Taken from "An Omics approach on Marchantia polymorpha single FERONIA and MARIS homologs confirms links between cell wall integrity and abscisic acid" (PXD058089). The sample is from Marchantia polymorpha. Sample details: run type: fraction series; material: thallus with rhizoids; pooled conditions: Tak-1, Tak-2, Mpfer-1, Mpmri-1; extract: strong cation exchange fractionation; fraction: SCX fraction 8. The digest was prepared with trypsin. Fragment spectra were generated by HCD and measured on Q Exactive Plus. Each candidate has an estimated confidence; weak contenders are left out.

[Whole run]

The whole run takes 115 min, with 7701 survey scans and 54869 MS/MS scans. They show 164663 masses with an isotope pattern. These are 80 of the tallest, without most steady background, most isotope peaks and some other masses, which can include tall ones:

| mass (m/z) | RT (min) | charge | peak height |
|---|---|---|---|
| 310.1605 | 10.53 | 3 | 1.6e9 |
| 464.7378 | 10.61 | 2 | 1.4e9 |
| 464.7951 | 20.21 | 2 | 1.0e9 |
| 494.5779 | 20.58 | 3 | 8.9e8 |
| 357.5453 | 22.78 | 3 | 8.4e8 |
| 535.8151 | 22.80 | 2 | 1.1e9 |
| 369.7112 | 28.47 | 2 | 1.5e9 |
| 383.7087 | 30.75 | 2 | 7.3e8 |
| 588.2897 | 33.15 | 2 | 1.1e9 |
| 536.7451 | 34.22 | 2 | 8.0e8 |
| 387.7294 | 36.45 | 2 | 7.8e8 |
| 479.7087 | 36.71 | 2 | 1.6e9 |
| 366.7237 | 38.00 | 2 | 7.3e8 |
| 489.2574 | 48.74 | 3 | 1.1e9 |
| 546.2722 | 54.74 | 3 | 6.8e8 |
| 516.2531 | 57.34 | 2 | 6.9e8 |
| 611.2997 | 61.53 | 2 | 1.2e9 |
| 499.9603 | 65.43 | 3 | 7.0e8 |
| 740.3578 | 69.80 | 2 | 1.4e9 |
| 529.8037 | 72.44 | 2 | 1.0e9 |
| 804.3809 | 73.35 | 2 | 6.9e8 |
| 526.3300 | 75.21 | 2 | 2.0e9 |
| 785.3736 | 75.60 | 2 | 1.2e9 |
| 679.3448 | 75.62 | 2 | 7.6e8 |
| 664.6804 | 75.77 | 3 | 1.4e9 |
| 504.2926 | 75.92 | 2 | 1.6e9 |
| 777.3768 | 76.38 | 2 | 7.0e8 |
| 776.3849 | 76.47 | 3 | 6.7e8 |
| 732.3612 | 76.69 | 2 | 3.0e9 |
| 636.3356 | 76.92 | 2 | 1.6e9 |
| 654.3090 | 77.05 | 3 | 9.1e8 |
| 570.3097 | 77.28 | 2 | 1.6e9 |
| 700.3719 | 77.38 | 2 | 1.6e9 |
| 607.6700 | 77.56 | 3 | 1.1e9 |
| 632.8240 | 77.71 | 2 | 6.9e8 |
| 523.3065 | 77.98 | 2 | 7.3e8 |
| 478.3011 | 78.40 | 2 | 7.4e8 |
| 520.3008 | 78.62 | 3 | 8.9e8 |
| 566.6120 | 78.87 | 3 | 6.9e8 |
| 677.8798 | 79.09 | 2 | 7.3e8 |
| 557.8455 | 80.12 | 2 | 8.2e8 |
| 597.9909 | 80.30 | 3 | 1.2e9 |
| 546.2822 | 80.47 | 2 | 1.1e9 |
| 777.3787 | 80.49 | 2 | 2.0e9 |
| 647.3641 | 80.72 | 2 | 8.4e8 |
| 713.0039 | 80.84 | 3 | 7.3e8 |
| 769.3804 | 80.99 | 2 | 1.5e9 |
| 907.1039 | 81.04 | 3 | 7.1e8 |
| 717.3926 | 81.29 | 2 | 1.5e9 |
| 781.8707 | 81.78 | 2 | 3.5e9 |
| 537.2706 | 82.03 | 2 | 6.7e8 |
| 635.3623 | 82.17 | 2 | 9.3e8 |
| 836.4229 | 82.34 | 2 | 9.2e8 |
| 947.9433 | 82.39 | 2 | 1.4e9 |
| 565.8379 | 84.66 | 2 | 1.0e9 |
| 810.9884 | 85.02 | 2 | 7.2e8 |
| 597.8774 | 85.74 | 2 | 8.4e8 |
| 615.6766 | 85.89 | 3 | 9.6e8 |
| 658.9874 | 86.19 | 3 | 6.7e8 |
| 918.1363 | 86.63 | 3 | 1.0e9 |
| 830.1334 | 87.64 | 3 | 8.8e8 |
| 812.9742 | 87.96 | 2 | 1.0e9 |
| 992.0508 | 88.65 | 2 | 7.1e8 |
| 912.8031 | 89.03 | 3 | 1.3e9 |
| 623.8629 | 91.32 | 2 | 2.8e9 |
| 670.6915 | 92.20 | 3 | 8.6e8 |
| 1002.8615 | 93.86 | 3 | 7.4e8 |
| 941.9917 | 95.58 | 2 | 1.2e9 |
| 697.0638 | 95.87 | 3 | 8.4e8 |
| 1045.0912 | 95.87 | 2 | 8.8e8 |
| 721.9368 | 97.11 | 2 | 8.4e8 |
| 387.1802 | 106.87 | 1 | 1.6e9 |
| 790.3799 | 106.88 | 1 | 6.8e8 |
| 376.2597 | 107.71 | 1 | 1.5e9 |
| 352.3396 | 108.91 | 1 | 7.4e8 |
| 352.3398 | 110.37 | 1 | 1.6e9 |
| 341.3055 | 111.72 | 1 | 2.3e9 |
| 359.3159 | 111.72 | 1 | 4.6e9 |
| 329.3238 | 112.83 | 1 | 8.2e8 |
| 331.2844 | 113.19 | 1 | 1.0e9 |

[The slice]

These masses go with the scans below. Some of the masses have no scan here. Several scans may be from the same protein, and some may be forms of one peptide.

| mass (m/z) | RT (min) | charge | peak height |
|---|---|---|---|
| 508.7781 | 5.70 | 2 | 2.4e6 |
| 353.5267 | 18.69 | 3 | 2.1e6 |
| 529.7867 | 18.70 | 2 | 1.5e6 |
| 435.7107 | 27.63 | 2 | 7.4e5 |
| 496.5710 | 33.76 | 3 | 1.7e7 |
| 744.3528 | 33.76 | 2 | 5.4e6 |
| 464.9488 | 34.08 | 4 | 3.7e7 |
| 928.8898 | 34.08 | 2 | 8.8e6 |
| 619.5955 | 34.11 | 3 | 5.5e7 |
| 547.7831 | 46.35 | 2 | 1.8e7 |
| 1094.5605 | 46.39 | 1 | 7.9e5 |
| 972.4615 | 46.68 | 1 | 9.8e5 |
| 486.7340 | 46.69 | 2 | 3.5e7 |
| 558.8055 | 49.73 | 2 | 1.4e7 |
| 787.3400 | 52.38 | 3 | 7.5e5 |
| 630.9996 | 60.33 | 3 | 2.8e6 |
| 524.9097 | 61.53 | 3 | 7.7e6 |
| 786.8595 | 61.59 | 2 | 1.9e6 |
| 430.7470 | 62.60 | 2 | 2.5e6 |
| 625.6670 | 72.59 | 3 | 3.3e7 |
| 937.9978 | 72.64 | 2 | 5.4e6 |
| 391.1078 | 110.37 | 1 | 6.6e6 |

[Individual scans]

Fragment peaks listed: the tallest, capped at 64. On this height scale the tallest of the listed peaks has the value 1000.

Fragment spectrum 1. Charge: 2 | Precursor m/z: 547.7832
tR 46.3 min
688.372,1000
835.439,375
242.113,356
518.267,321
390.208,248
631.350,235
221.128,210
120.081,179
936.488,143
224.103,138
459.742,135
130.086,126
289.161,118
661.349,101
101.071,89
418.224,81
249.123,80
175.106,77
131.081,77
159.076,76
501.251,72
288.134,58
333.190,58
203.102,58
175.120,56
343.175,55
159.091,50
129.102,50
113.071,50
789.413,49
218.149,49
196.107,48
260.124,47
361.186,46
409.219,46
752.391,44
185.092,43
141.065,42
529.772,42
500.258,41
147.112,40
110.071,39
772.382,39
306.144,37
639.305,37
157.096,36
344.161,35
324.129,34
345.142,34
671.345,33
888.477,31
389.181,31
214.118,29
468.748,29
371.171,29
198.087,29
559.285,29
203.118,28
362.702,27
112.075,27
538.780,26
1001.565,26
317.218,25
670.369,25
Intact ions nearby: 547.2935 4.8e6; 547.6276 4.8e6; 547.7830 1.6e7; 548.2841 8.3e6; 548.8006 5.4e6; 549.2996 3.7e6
Peak annotations:
mz,ion
101.071,imm Q
120.081,imm F
131.081,a2
141.065,b2-H2O
159.076,b2
175.106,int(TT-CO)
175.120,y1
185.092,int(TT-H2O)
203.102,int(TT)
221.128,int(TF-CO)
242.113,b3-H2O
249.123,int(TF)
260.124,b3
288.134,int(TFG-H2O)
289.161,y3
306.144,int(TFG)
389.181,b4-H2O
390.208,y4
409.219,y8-H2O^2
418.224,y8^2
459.742,y9-H2O^2
468.748,y9^2
500.258,y5-H2O
518.267,y5
538.780,parent-H2O^2
559.285,b6-H2O
631.350,y6
671.345,y7-NH3
688.372,y7
835.439,y8
936.488,y9
Assignment: GTTFGLQTGGR (firm, 99%)
From: coproporphyrinogen oxidase (AXG93_1615s1590, A0A176VWI0)

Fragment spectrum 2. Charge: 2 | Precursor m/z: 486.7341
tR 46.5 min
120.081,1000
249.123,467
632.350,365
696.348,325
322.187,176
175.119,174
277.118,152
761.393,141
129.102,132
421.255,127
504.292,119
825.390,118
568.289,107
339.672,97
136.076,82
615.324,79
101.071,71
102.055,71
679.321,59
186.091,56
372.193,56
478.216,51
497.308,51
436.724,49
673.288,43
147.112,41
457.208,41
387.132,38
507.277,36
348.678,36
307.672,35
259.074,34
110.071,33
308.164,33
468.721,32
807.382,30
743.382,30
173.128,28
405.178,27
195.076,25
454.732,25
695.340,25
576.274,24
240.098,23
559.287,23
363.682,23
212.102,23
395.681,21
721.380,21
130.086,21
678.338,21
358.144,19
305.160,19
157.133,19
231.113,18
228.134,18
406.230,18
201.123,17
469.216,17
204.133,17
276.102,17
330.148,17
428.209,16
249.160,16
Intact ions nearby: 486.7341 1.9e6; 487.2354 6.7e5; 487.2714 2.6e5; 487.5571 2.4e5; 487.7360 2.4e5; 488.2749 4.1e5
Peak annotations:
mz,ion
101.071,imm Q
102.055,imm E
120.081,imm F
175.119,y1
249.123,a2
276.102,int(QM[Oxidation])
277.118,b2
305.160,y2-NH3
322.187,y2
348.678,y5^2
405.178,b3
421.255,y3
454.732,parent-CH4SO^2
478.216,parent-NH3^2
504.292,y4-CH4SO
568.289,y4
632.350,y5-CH4SO
679.321,y5-NH3
696.348,y5
761.393,y6-CH4SO
807.382,y6-H2O
825.390,y6
Assignment: FEQM[Oxidation]VFR (firm, 99%)
From: coproporphyrinogen oxidase (AXG93_1615s1590, A0A176VWI0)

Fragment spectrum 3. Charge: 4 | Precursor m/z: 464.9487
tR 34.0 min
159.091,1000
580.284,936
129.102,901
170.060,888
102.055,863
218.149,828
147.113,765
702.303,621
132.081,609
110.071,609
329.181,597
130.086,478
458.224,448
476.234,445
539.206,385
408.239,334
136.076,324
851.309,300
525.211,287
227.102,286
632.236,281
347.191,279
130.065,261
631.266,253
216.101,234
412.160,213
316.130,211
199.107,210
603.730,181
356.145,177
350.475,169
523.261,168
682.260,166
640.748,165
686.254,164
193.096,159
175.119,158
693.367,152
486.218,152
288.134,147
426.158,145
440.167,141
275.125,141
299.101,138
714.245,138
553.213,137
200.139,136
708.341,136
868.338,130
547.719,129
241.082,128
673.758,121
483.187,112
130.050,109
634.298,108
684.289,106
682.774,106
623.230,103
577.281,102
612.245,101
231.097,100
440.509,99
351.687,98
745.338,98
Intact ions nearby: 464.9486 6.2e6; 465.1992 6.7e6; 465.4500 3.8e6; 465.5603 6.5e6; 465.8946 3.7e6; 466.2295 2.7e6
Peak annotations:
mz,ion
102.055,imm E
110.071,imm H
129.102,y1-H2O
130.086,y1-NH3
136.076,imm Y
147.113,y1
159.091,imm W
200.139,y2-H2O
218.149,y2
288.134,a2
316.130,b2
329.181,y3-H2O
347.191,y3
356.145,int(PEE)
458.224,y4-H2O
476.234,y4
486.218,y9-H2O^2
547.719,b8^2
553.213,int(YDHH)
577.281,y5
612.245,b9^2
634.298,y6
640.748,b10^2
682.260,b11-H2O^2
745.338,y7-H2O
868.338,b6
Assignment: WEYDHHPEEGTEEAK (firm, 99%)
From: coproporphyrinogen oxidase (AXG93_1615s1590, A0A176VWI0)
Probably mixed in: KSGEDGGAIGNFSR, charge 3, m/z 465.56; its peaks: y1 175.119, y4 523.261, y5 580.284, b7 631.266, y6 693.367, b8 702.303

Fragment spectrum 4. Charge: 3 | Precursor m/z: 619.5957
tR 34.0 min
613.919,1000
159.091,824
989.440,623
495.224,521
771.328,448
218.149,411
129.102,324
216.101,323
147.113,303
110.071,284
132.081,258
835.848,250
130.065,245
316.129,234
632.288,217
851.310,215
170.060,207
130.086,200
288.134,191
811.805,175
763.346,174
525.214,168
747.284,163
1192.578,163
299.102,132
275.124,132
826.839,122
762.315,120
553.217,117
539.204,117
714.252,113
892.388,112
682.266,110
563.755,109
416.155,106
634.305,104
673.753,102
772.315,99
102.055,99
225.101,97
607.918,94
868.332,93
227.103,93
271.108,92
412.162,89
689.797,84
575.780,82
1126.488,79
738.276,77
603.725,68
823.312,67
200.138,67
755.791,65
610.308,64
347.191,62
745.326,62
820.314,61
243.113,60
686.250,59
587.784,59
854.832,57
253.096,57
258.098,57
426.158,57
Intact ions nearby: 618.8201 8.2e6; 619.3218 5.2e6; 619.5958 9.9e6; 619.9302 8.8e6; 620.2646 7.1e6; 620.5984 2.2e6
Same neutral mass as scan 3, in a different charge state and at about the same time. Shared peaks include that scan's b2, b6, y1, y2, y3 and y6.
Peak annotations:
mz,ion
102.055,imm E
110.071,imm H
129.102,y1-H2O
130.086,y1-NH3
147.113,y1
159.091,imm W
200.138,y2-H2O
218.149,y2
227.103,int(PE)
275.124,int(HH)
288.134,a2
316.129,b2
347.191,y3
416.155,int(YDH)
495.224,y9^2
553.217,int(YDHH)
563.755,y10^2
613.919,parent-NH3^3
632.288,y11^2
634.305,y6
682.266,b11-H2O^2
689.797,y12^2
755.791,b12^2
762.315,y13-H2O^2
763.346,y7
771.328,y13^2
820.314,b13^2
826.839,y14-H2O^2
835.848,y14^2
868.332,b6
892.388,y8
989.440,y9
1126.488,y10
Assignment: WEYDHHPEEGTEEAK (firm, 99%)
From: coproporphyrinogen oxidase (AXG93_1615s1590, A0A176VWI0)

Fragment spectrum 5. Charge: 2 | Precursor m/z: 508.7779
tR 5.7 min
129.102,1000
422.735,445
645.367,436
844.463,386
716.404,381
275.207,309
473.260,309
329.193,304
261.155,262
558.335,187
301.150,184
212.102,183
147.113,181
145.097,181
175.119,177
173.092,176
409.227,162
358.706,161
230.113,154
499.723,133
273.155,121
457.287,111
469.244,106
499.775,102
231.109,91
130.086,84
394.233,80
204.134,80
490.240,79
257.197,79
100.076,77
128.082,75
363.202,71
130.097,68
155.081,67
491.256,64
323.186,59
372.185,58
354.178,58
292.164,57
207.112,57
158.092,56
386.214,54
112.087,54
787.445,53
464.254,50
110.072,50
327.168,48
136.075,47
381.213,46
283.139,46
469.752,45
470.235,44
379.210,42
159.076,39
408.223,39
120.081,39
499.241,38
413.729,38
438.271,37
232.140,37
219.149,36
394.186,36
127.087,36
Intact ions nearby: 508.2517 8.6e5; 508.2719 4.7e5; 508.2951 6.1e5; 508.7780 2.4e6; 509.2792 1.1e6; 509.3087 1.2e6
Peak annotations:
mz,ion
112.087,imm R-NH3
145.097,a2
155.081,b2-H2O
158.092,y1-NH3
159.076,int(TG)
173.092,b2
175.119,y1
212.102,b3-H2O
230.113,b3
232.140,y2
273.155,a4
283.139,b4-H2O
301.150,b4
323.186,y6^2
329.193,y3
354.178,b5-H2O
358.706,y7^2
372.185,b5
413.729,y9-H2O^2
422.735,y9^2
457.287,y4
464.254,y10-H2O^2
473.260,y10^2
499.775,parent-H2O^2
558.335,y5
645.367,y6
716.404,y7
787.445,y8
844.463,y9
Assignment: ATGAASTKPGR (firm, 99%)
From: coproporphyrinogen oxidase (AXG93_1615s1590, A0A176VWI0)

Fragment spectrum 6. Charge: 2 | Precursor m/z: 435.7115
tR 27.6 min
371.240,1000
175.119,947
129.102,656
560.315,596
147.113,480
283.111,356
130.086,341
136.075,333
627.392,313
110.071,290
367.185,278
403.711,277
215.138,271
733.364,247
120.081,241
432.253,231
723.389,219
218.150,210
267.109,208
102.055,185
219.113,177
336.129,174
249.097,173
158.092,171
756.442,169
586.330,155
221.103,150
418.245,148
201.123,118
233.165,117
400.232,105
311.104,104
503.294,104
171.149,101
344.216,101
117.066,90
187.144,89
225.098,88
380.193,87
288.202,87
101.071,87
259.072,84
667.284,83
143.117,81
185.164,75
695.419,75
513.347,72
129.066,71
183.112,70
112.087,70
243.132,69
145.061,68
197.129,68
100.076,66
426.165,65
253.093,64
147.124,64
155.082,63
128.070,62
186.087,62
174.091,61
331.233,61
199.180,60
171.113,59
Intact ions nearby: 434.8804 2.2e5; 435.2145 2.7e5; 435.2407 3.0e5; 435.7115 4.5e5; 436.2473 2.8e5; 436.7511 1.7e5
Peak annotations:
mz,ion
112.087,imm R-NH3
136.075,imm Y
158.092,y1-NH3
175.119,y1
283.111,a2
288.202,y2
311.104,b2
403.711,parent-CH4SO^2
432.253,y4
503.294,y5
560.315,y6
Assignment: M[Oxidation]YGASGLR (firm, 99%)
From: Tyrosine decarboxylase (AXG93_4577s1120, A0A176W4Y0)

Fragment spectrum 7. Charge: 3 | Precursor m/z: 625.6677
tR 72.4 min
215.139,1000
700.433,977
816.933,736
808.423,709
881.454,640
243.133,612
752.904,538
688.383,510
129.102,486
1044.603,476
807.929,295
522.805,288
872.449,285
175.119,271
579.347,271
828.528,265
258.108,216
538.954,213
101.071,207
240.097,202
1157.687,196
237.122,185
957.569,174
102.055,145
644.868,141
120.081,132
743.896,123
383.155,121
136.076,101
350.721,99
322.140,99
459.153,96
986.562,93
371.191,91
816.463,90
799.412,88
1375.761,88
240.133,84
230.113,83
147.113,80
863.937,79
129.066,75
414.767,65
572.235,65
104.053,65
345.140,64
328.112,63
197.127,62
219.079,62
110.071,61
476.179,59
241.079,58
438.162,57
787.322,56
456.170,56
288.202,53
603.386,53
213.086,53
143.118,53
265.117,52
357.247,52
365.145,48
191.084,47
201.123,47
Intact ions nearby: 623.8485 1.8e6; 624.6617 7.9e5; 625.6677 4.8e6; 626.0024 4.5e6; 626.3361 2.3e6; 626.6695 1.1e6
Peak annotations:
mz,ion
101.071,imm Q
102.055,imm E
104.053,imm M
175.119,y1
191.084,int(SM-CO)
201.123,int(LS)
215.139,a2
219.079,int(SM)
230.113,int(EQ-CO)
240.097,int(EQ-H2O)
243.133,b2
258.108,int(EQ)
288.202,y2
345.140,int(QES)
350.721,y6^2
371.191,b3
414.767,y7^2
476.179,int(QESM)
522.805,y9^2
579.347,y10^2
603.386,y5
644.868,y11^2
688.383,y12^2
700.433,y6
743.896,y13-H2O^2
752.904,y13^2
807.929,y14-H2O^2
808.423,y14-NH3^2
816.933,y14^2
828.528,y7
872.449,y15-H2O^2
881.454,y15^2
957.569,y8
1044.603,y9
1157.687,y10
1375.761,y12
Assignment: IEQESMLSEKPTTLLR (firm, 99%)
From: coproporphyrinogen oxidase (AXG93_1615s1590, A0A176VWI0)
Probably mixed in: TYGLGPYAAPIK, charge 2, m/z 625.84; its peaks: y1 147.113, b2 265.117, b3 322.140, y3 357.247, y8 816.463, y10 986.562

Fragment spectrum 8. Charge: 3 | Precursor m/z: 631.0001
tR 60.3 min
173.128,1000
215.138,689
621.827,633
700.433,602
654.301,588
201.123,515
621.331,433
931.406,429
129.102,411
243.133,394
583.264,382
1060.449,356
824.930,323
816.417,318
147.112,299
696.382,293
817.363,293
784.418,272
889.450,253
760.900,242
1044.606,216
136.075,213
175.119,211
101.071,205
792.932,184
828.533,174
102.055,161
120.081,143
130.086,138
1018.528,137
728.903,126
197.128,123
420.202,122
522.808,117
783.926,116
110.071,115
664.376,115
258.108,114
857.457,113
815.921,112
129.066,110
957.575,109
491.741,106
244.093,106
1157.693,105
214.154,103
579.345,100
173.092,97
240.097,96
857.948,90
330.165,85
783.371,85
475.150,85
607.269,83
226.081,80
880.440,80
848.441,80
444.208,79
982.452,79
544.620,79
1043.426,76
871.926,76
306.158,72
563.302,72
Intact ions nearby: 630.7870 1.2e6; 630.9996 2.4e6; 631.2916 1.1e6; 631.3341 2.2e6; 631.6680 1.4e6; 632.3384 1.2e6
Compared with scan 7, this peptide measures about 16.00 Da heavier. Recurring here: that scan's y1, y6, y7, y8, y9, y9^2, y10 and y10^2. Moved by the same mass, divided by the ion's charge: scan 7's y12^2 to 696.382, y13^2 to 760.900, y14^2 to 824.930, y15^2 to 889.450.
Peak annotations:
mz,ion
101.071,imm Q
102.055,imm E
175.119,y1
215.138,a2
243.133,b2
330.165,int(LSE)
522.808,y9^2
579.345,y10^2
696.382,y12^2
700.433,y6
728.903,y13-CH4SO^2
760.900,y13^2
792.932,y14-CH4SO^2
815.921,y14-H2O^2
816.417,y14-NH3^2
824.930,y14^2
828.533,y7
857.457,y15-CH4SO^2
880.440,y15-H2O^2
889.450,y15^2
957.575,y8
1044.606,y9
1157.693,y10
Assignment: IEQESM[Oxidation]LSEKPTTLLR (firm, 99%)
From: coproporphyrinogen oxidase (AXG93_1615s1590, A0A176VWI0)

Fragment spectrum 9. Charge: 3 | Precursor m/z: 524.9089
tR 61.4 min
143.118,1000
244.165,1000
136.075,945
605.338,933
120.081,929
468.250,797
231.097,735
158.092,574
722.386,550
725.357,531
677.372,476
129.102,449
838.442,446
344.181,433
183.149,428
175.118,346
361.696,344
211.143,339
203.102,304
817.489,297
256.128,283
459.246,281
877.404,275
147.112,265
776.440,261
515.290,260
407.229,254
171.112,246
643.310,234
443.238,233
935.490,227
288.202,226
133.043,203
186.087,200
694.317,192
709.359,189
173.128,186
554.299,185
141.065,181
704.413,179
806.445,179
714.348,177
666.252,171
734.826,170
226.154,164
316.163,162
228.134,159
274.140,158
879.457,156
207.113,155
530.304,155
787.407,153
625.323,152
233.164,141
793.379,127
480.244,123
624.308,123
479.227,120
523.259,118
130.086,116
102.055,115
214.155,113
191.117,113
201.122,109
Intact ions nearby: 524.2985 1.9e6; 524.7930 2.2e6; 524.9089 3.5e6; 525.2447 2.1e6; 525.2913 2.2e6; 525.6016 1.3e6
Peak annotations:
mz,ion
120.081,imm F
129.102,y1-H2O
130.086,y1-NH3
133.043,imm C(cam)
136.075,imm Y
147.112,y1
158.092,a2
186.087,b2
226.154,y2-H2O
244.165,y2
316.163,int(PAF)
361.696,y6^2
407.229,y3
479.227,int(PAFY)
554.299,y4
694.317,y11^2
722.386,y6
Assignment: NAC[Carbamidomethyl]DKFDPAFYPK (firm, 99%)
From: coproporphyrinogen oxidase (AXG93_1615s1590, A0A176VWI0)
Probably mixed in: LPLTNTFSR, charge 2, m/z 524.79; its peaks: y1 175.118, b2 211.143, y5 624.308, y6 725.357, y7 838.442, y8 935.490

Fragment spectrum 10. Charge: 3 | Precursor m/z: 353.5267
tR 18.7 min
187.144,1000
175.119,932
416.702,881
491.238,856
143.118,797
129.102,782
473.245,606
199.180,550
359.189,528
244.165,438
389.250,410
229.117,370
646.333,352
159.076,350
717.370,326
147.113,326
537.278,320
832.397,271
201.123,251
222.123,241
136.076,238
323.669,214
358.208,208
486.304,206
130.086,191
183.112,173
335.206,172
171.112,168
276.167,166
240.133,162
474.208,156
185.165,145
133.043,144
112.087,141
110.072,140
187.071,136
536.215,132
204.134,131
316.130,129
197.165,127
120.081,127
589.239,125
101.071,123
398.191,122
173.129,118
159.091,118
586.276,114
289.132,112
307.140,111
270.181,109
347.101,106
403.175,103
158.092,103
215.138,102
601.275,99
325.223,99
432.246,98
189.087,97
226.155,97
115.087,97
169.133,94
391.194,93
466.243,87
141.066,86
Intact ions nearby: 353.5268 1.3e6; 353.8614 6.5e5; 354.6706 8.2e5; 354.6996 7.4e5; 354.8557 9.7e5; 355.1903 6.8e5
Peak annotations:
mz,ion
129.102,y1-H2O
130.086,y1-NH3
133.043,imm C(cam)
147.113,y1
199.180,a2
226.155,y2-H2O
244.165,y2
323.669,y5^2
347.101,int(DAC[Carbamidomethyl])
358.208,y3
359.189,y6^2
403.175,int(C[Carbamidomethyl]KN)
416.702,y7^2
473.245,y8^2
474.208,int(AC[Carbamidomethyl]KN)
486.304,y4
646.333,y5
717.370,y6
832.397,y7
Assignment: LLDAC[Carbamidomethyl]KNPK (firm, 99%)
From: coproporphyrinogen oxidase (AXG93_1615s1590, A0A176VWI0)

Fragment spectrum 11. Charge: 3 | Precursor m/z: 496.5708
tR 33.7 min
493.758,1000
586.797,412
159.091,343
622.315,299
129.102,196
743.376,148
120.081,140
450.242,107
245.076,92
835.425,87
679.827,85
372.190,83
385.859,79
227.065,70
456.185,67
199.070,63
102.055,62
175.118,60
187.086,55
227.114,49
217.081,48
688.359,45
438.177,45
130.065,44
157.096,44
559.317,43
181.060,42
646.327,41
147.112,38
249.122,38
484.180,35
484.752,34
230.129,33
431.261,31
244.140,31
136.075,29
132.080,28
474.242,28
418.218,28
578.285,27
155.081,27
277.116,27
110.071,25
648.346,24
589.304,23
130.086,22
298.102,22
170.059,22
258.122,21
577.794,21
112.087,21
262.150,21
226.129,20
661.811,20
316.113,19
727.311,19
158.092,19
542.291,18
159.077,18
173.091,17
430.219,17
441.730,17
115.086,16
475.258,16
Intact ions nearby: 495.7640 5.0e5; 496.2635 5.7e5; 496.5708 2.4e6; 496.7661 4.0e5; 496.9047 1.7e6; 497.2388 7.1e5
Peak annotations:
mz,ion
102.055,a1
112.087,imm R-NH3
129.102,int(GV-CO)
155.081,int(PG)
157.096,int(GV)
158.092,y1-NH3
159.091,imm W
175.118,y1
217.081,a2
227.065,b2-H2O
230.129,int(AW-CO)
244.140,y2-H2O
245.076,b2
258.122,int(AW)
262.150,y2
298.102,b3-H2O
316.113,b3
372.190,y9^2
430.219,int(WSR)
441.730,y10-NH3^2
450.242,y10^2
475.258,y5
484.180,b4-H2O
484.752,y11-H2O^2
493.758,y11^2
577.794,y12-H2O^2
578.285,y12-NH3^2
586.797,y12^2
589.304,y7
622.315,y13^2
646.327,y8
679.827,y14^2
727.311,b6-H2O
743.376,y9
Assignment: EDAWSRPGGGGGVSR (firm, 99%)
From: coproporphyrinogen oxidase (AXG93_1615s1590, A0A176VWI0)

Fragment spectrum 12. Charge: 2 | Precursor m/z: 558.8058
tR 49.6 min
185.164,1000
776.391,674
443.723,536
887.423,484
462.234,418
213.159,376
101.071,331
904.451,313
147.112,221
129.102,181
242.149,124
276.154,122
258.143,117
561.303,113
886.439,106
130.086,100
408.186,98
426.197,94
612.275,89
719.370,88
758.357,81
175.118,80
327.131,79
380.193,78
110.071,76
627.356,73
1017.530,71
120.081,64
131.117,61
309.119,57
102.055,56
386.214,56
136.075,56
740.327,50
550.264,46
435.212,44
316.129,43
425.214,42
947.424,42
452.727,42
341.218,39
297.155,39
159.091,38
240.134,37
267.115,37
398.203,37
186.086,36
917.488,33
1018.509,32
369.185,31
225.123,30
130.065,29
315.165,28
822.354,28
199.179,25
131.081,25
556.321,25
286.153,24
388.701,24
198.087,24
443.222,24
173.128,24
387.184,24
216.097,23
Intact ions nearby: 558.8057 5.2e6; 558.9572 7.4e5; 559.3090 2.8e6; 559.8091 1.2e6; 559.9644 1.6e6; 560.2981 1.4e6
Peak annotations:
mz,ion
101.071,imm Q
102.055,imm E
129.102,y1-H2O
130.086,y1-NH3
147.112,y1
159.091,imm W
185.164,a2
186.086,int(QG)
198.087,int(GGT-H2O)
213.159,b2
216.097,int(GGT)
242.149,int(LQ)
258.143,y2-H2O
276.154,y2
286.153,int(VW)
315.165,int(GGTV)
316.129,int(WE)
341.218,b3
388.701,y7^2
443.723,y8-H2O^2
452.727,y8^2
462.234,y3
561.303,y4
719.370,y6
776.391,y7
886.439,y8-H2O
887.423,y8-NH3
904.451,y8
1017.530,y9
Assignment: VLQGGTVWEK (firm, 99%)
From: coproporphyrinogen oxidase (AXG93_1615s1590, A0A176VWI0)

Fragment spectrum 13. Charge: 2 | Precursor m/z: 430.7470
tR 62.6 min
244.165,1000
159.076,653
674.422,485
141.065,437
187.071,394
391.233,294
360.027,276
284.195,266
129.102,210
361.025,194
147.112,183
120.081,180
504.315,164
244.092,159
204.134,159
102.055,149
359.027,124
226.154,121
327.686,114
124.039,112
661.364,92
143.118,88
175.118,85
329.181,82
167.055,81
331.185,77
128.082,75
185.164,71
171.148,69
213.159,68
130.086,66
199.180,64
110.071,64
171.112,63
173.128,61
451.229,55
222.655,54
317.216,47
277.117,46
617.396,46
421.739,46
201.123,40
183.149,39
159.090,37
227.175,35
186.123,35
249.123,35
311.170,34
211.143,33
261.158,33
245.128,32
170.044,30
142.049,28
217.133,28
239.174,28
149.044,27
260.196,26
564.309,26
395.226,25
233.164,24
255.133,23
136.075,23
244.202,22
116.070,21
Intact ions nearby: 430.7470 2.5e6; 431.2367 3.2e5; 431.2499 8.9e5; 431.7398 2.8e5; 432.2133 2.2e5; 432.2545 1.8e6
Peak annotations:
mz,ion
102.055,imm E
120.081,imm F
129.102,y1-H2O
130.086,y1-NH3
143.118,int(GL-CO)
147.112,y1
159.076,a2
171.112,int(GL)
187.071,b2
199.180,int(LL-CO)
217.133,int(FP-CO)
226.154,y2-H2O
227.175,int(LL)
233.164,int(LF-CO)
244.092,b3
244.165,y2
245.128,int(FP)
261.158,int(LF)
284.195,int(GLL)
391.233,y3
421.739,parent-H2O^2
504.315,y4
617.396,y5
674.422,y6
Assignment: GEGLLFPK (firm, 99%)
From: Nudix hydrolase domain-containing protein (AXG93_2841s1120, A0A176WR17)

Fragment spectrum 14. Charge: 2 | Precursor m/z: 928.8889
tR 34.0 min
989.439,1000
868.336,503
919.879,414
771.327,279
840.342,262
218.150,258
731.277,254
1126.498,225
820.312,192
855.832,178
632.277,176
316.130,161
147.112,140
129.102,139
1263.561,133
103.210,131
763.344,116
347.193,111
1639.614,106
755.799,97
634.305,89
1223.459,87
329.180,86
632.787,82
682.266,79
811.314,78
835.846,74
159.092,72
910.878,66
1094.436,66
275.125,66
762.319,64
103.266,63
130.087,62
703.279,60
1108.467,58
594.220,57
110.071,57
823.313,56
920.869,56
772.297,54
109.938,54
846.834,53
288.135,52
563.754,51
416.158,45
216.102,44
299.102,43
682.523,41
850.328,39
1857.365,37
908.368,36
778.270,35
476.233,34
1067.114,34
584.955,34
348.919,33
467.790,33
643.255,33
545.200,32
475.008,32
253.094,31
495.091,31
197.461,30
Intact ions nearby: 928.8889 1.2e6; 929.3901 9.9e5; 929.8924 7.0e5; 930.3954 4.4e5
Same neutral mass as scan 4, in a different charge state and at about the same time. The peaks in common include that scan's y6, y7, y9, y10, y10^2, y11^2, y13^2 and y14^2.
Peak annotations:
mz,ion
110.071,imm H
129.102,y1-H2O
130.087,y1-NH3
147.112,y1
159.092,imm W
218.150,y2
253.094,int(DH)
275.125,int(HH)
288.135,a2
316.130,b2
329.180,y3-H2O
347.193,y3
416.158,int(YDH)
476.233,y4
545.200,int(EYDH)
563.754,y10^2
594.220,b4
632.277,y11^2
634.305,y6
643.255,int(PEEGTE)
682.266,b11-H2O^2
703.279,a5
731.277,b5
755.799,b12^2
762.319,y13-H2O^2
763.344,y7
771.327,y13^2
811.314,b13-H2O^2
820.312,b13^2
835.846,y14^2
840.342,a6
846.834,b14-H2O^2
850.328,b6-H2O
855.832,b14^2
868.336,b6
919.879,parent-H2O^2
989.439,y9
1094.436,b8
1126.498,y10
1223.459,b9
1263.561,y11
1639.614,b13
Assignment: WEYDHHPEEGTEEAK (firm, 99%)
From: coproporphyrinogen oxidase (AXG93_1615s1590, A0A176VWI0)

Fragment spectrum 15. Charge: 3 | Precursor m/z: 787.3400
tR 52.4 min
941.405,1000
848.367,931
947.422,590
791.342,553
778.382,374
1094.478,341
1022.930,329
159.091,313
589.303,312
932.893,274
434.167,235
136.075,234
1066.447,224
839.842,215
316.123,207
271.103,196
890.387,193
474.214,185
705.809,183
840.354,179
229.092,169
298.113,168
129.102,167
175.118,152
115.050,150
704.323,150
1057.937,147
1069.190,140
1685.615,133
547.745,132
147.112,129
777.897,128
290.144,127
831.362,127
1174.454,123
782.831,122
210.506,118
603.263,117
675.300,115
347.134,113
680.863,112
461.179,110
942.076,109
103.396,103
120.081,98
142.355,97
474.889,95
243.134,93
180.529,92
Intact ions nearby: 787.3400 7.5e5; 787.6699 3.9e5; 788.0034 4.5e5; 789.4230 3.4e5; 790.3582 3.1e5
Peak annotations:
mz,ion
115.050,b2
120.081,imm F
136.075,imm Y
159.091,imm W
229.092,b3
290.144,y2
298.113,b4-H2O
316.123,b4
461.179,b5-H2O
474.214,y9^2
547.745,y10^2
589.303,y5
603.263,y11-NH3^2
704.323,y6
705.809,y13^2
782.831,y15-NH3^2
791.342,y15^2
839.842,y16-NH3^2
848.367,y16^2
890.387,y8
932.893,y17-NH3^2
941.405,y17^2
947.422,y9
1022.930,y18^2
1057.937,y19-NH3^2
1066.447,y19^2
1094.478,y10
Assignment: GGNSYWNGNSTQFGGEDGNKRD (good, 90%)
From: UBX domain-containing protein (Mp_4g19030, A0AAF6BBG3)

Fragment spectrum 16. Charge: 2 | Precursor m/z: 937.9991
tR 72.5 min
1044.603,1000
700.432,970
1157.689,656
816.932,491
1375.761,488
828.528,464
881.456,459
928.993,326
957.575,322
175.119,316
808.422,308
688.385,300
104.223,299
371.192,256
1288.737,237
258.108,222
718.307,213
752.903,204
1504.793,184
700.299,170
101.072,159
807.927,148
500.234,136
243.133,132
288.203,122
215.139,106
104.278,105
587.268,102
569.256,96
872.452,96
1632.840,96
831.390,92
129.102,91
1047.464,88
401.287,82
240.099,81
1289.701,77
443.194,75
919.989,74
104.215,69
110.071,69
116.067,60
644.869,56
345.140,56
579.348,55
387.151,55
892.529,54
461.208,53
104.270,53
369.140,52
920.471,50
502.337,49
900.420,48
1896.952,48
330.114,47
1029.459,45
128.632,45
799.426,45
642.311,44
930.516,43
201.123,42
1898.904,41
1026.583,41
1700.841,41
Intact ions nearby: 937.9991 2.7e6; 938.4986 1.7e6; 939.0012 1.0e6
The same neutral mass as scan 7, at another charge and at about the same time. Recurring here: that scan's y10, y10^2, y11^2, y12, y12^2, y13^2, y14^2 and y15^2.
Peak annotations:
mz,ion
101.072,imm Q
175.119,y1
201.123,int(LS)
215.139,a2
240.099,int(EQ-H2O)
243.133,b2
258.108,int(EQ)
288.203,y2
345.140,int(QES)
369.140,int(EQE-H2O)
371.192,b3
387.151,int(EQE)
401.287,y3
461.208,int(ESML)
500.234,b4
502.337,y4
569.256,b5-H2O
579.348,y10^2
587.268,b5
644.869,y11^2
688.385,y12^2
700.299,b6-H2O
700.432,y6
718.307,b6
752.903,y13^2
807.927,y14-H2O^2
808.422,y14-NH3^2
816.932,y14^2
828.528,y7
831.390,b7
872.452,y15-H2O^2
881.456,y15^2
900.420,b8-H2O
928.993,parent-H2O^2
957.575,y8
1026.583,y9-H2O
1029.459,b9-H2O
1044.603,y9
1047.464,b9
1157.689,y10
1288.737,y11
1375.761,y12
1504.793,y13
Assignment: IEQESMLSEKPTTLLR (firm, 99%)
From: coproporphyrinogen oxidase (AXG93_1615s1590, A0A176VWI0)

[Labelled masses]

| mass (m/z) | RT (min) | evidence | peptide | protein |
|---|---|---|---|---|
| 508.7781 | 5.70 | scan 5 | ATGAASTKPGR | coproporphyrinogen oxidase (A0A176VWI0) |
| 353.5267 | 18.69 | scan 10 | LLDAC[Carbamidomethyl]KNPK | coproporphyrinogen oxidase (A0A176VWI0) |
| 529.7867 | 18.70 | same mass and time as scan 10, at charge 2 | LLDAC[Carbamidomethyl]KNPK | coproporphyrinogen oxidase (A0A176VWI0) |
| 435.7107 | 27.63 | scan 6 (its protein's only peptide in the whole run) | M[Oxidation]YGASGLR | Tyrosine decarboxylase (A0A176W4Y0) (rests on one peptide) |
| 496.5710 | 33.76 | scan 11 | EDAWSRPGGGGGVSR | coproporphyrinogen oxidase (A0A176VWI0) |
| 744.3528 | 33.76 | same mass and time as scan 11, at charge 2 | EDAWSRPGGGGGVSR | coproporphyrinogen oxidase (A0A176VWI0) |
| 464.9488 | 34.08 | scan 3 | WEYDHHPEEGTEEAK | coproporphyrinogen oxidase (A0A176VWI0) |
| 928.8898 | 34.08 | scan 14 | WEYDHHPEEGTEEAK | coproporphyrinogen oxidase (A0A176VWI0) |
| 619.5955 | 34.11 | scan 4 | WEYDHHPEEGTEEAK | coproporphyrinogen oxidase (A0A176VWI0) |
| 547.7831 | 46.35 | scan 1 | GTTFGLQTGGR | coproporphyrinogen oxidase (A0A176VWI0) |
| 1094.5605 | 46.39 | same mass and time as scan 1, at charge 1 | GTTFGLQTGGR | coproporphyrinogen oxidase (A0A176VWI0) |
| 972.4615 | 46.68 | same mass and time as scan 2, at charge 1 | FEQM[Oxidation]VFR | coproporphyrinogen oxidase (A0A176VWI0) |
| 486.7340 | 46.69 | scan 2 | FEQM[Oxidation]VFR | coproporphyrinogen oxidase (A0A176VWI0) |
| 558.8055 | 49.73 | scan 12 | VLQGGTVWEK | coproporphyrinogen oxidase (A0A176VWI0) |
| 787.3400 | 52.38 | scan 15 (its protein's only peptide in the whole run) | GGNSYWNGNSTQFGGEDGNKRD | UBX domain-containing protein (A0AAF6BBG3) (rests on one peptide) |
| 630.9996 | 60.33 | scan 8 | IEQESM[Oxidation]LSEKPTTLLR | coproporphyrinogen oxidase (A0A176VWI0) |
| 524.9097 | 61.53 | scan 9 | NAC[Carbamidomethyl]DKFDPAFYPK | coproporphyrinogen oxidase (A0A176VWI0) |
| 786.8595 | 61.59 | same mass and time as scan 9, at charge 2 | NAC[Carbamidomethyl]DKFDPAFYPK | coproporphyrinogen oxidase (A0A176VWI0) |
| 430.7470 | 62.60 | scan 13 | GEGLLFPK | Nudix hydrolase domain-containing protein (A0A176WR17) |
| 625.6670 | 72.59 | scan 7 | IEQESMLSEKPTTLLR | coproporphyrinogen oxidase (A0A176VWI0) |
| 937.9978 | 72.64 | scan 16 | IEQESMLSEKPTTLLR | coproporphyrinogen oxidase (A0A176VWI0) |
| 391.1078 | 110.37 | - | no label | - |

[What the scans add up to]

- Scans 1, 2, 3, 4, 5, 7, 8, 9, 10, 11, 12, 14 and 16: 9 peptides of coproporphyrinogen oxidase (AXG93_1615s1590, A0A176VWI0). These scans cover residues 87-102, 117-123, 142-166, 186-196, 267-279, 367-377 and 391-414 of its 418 residues.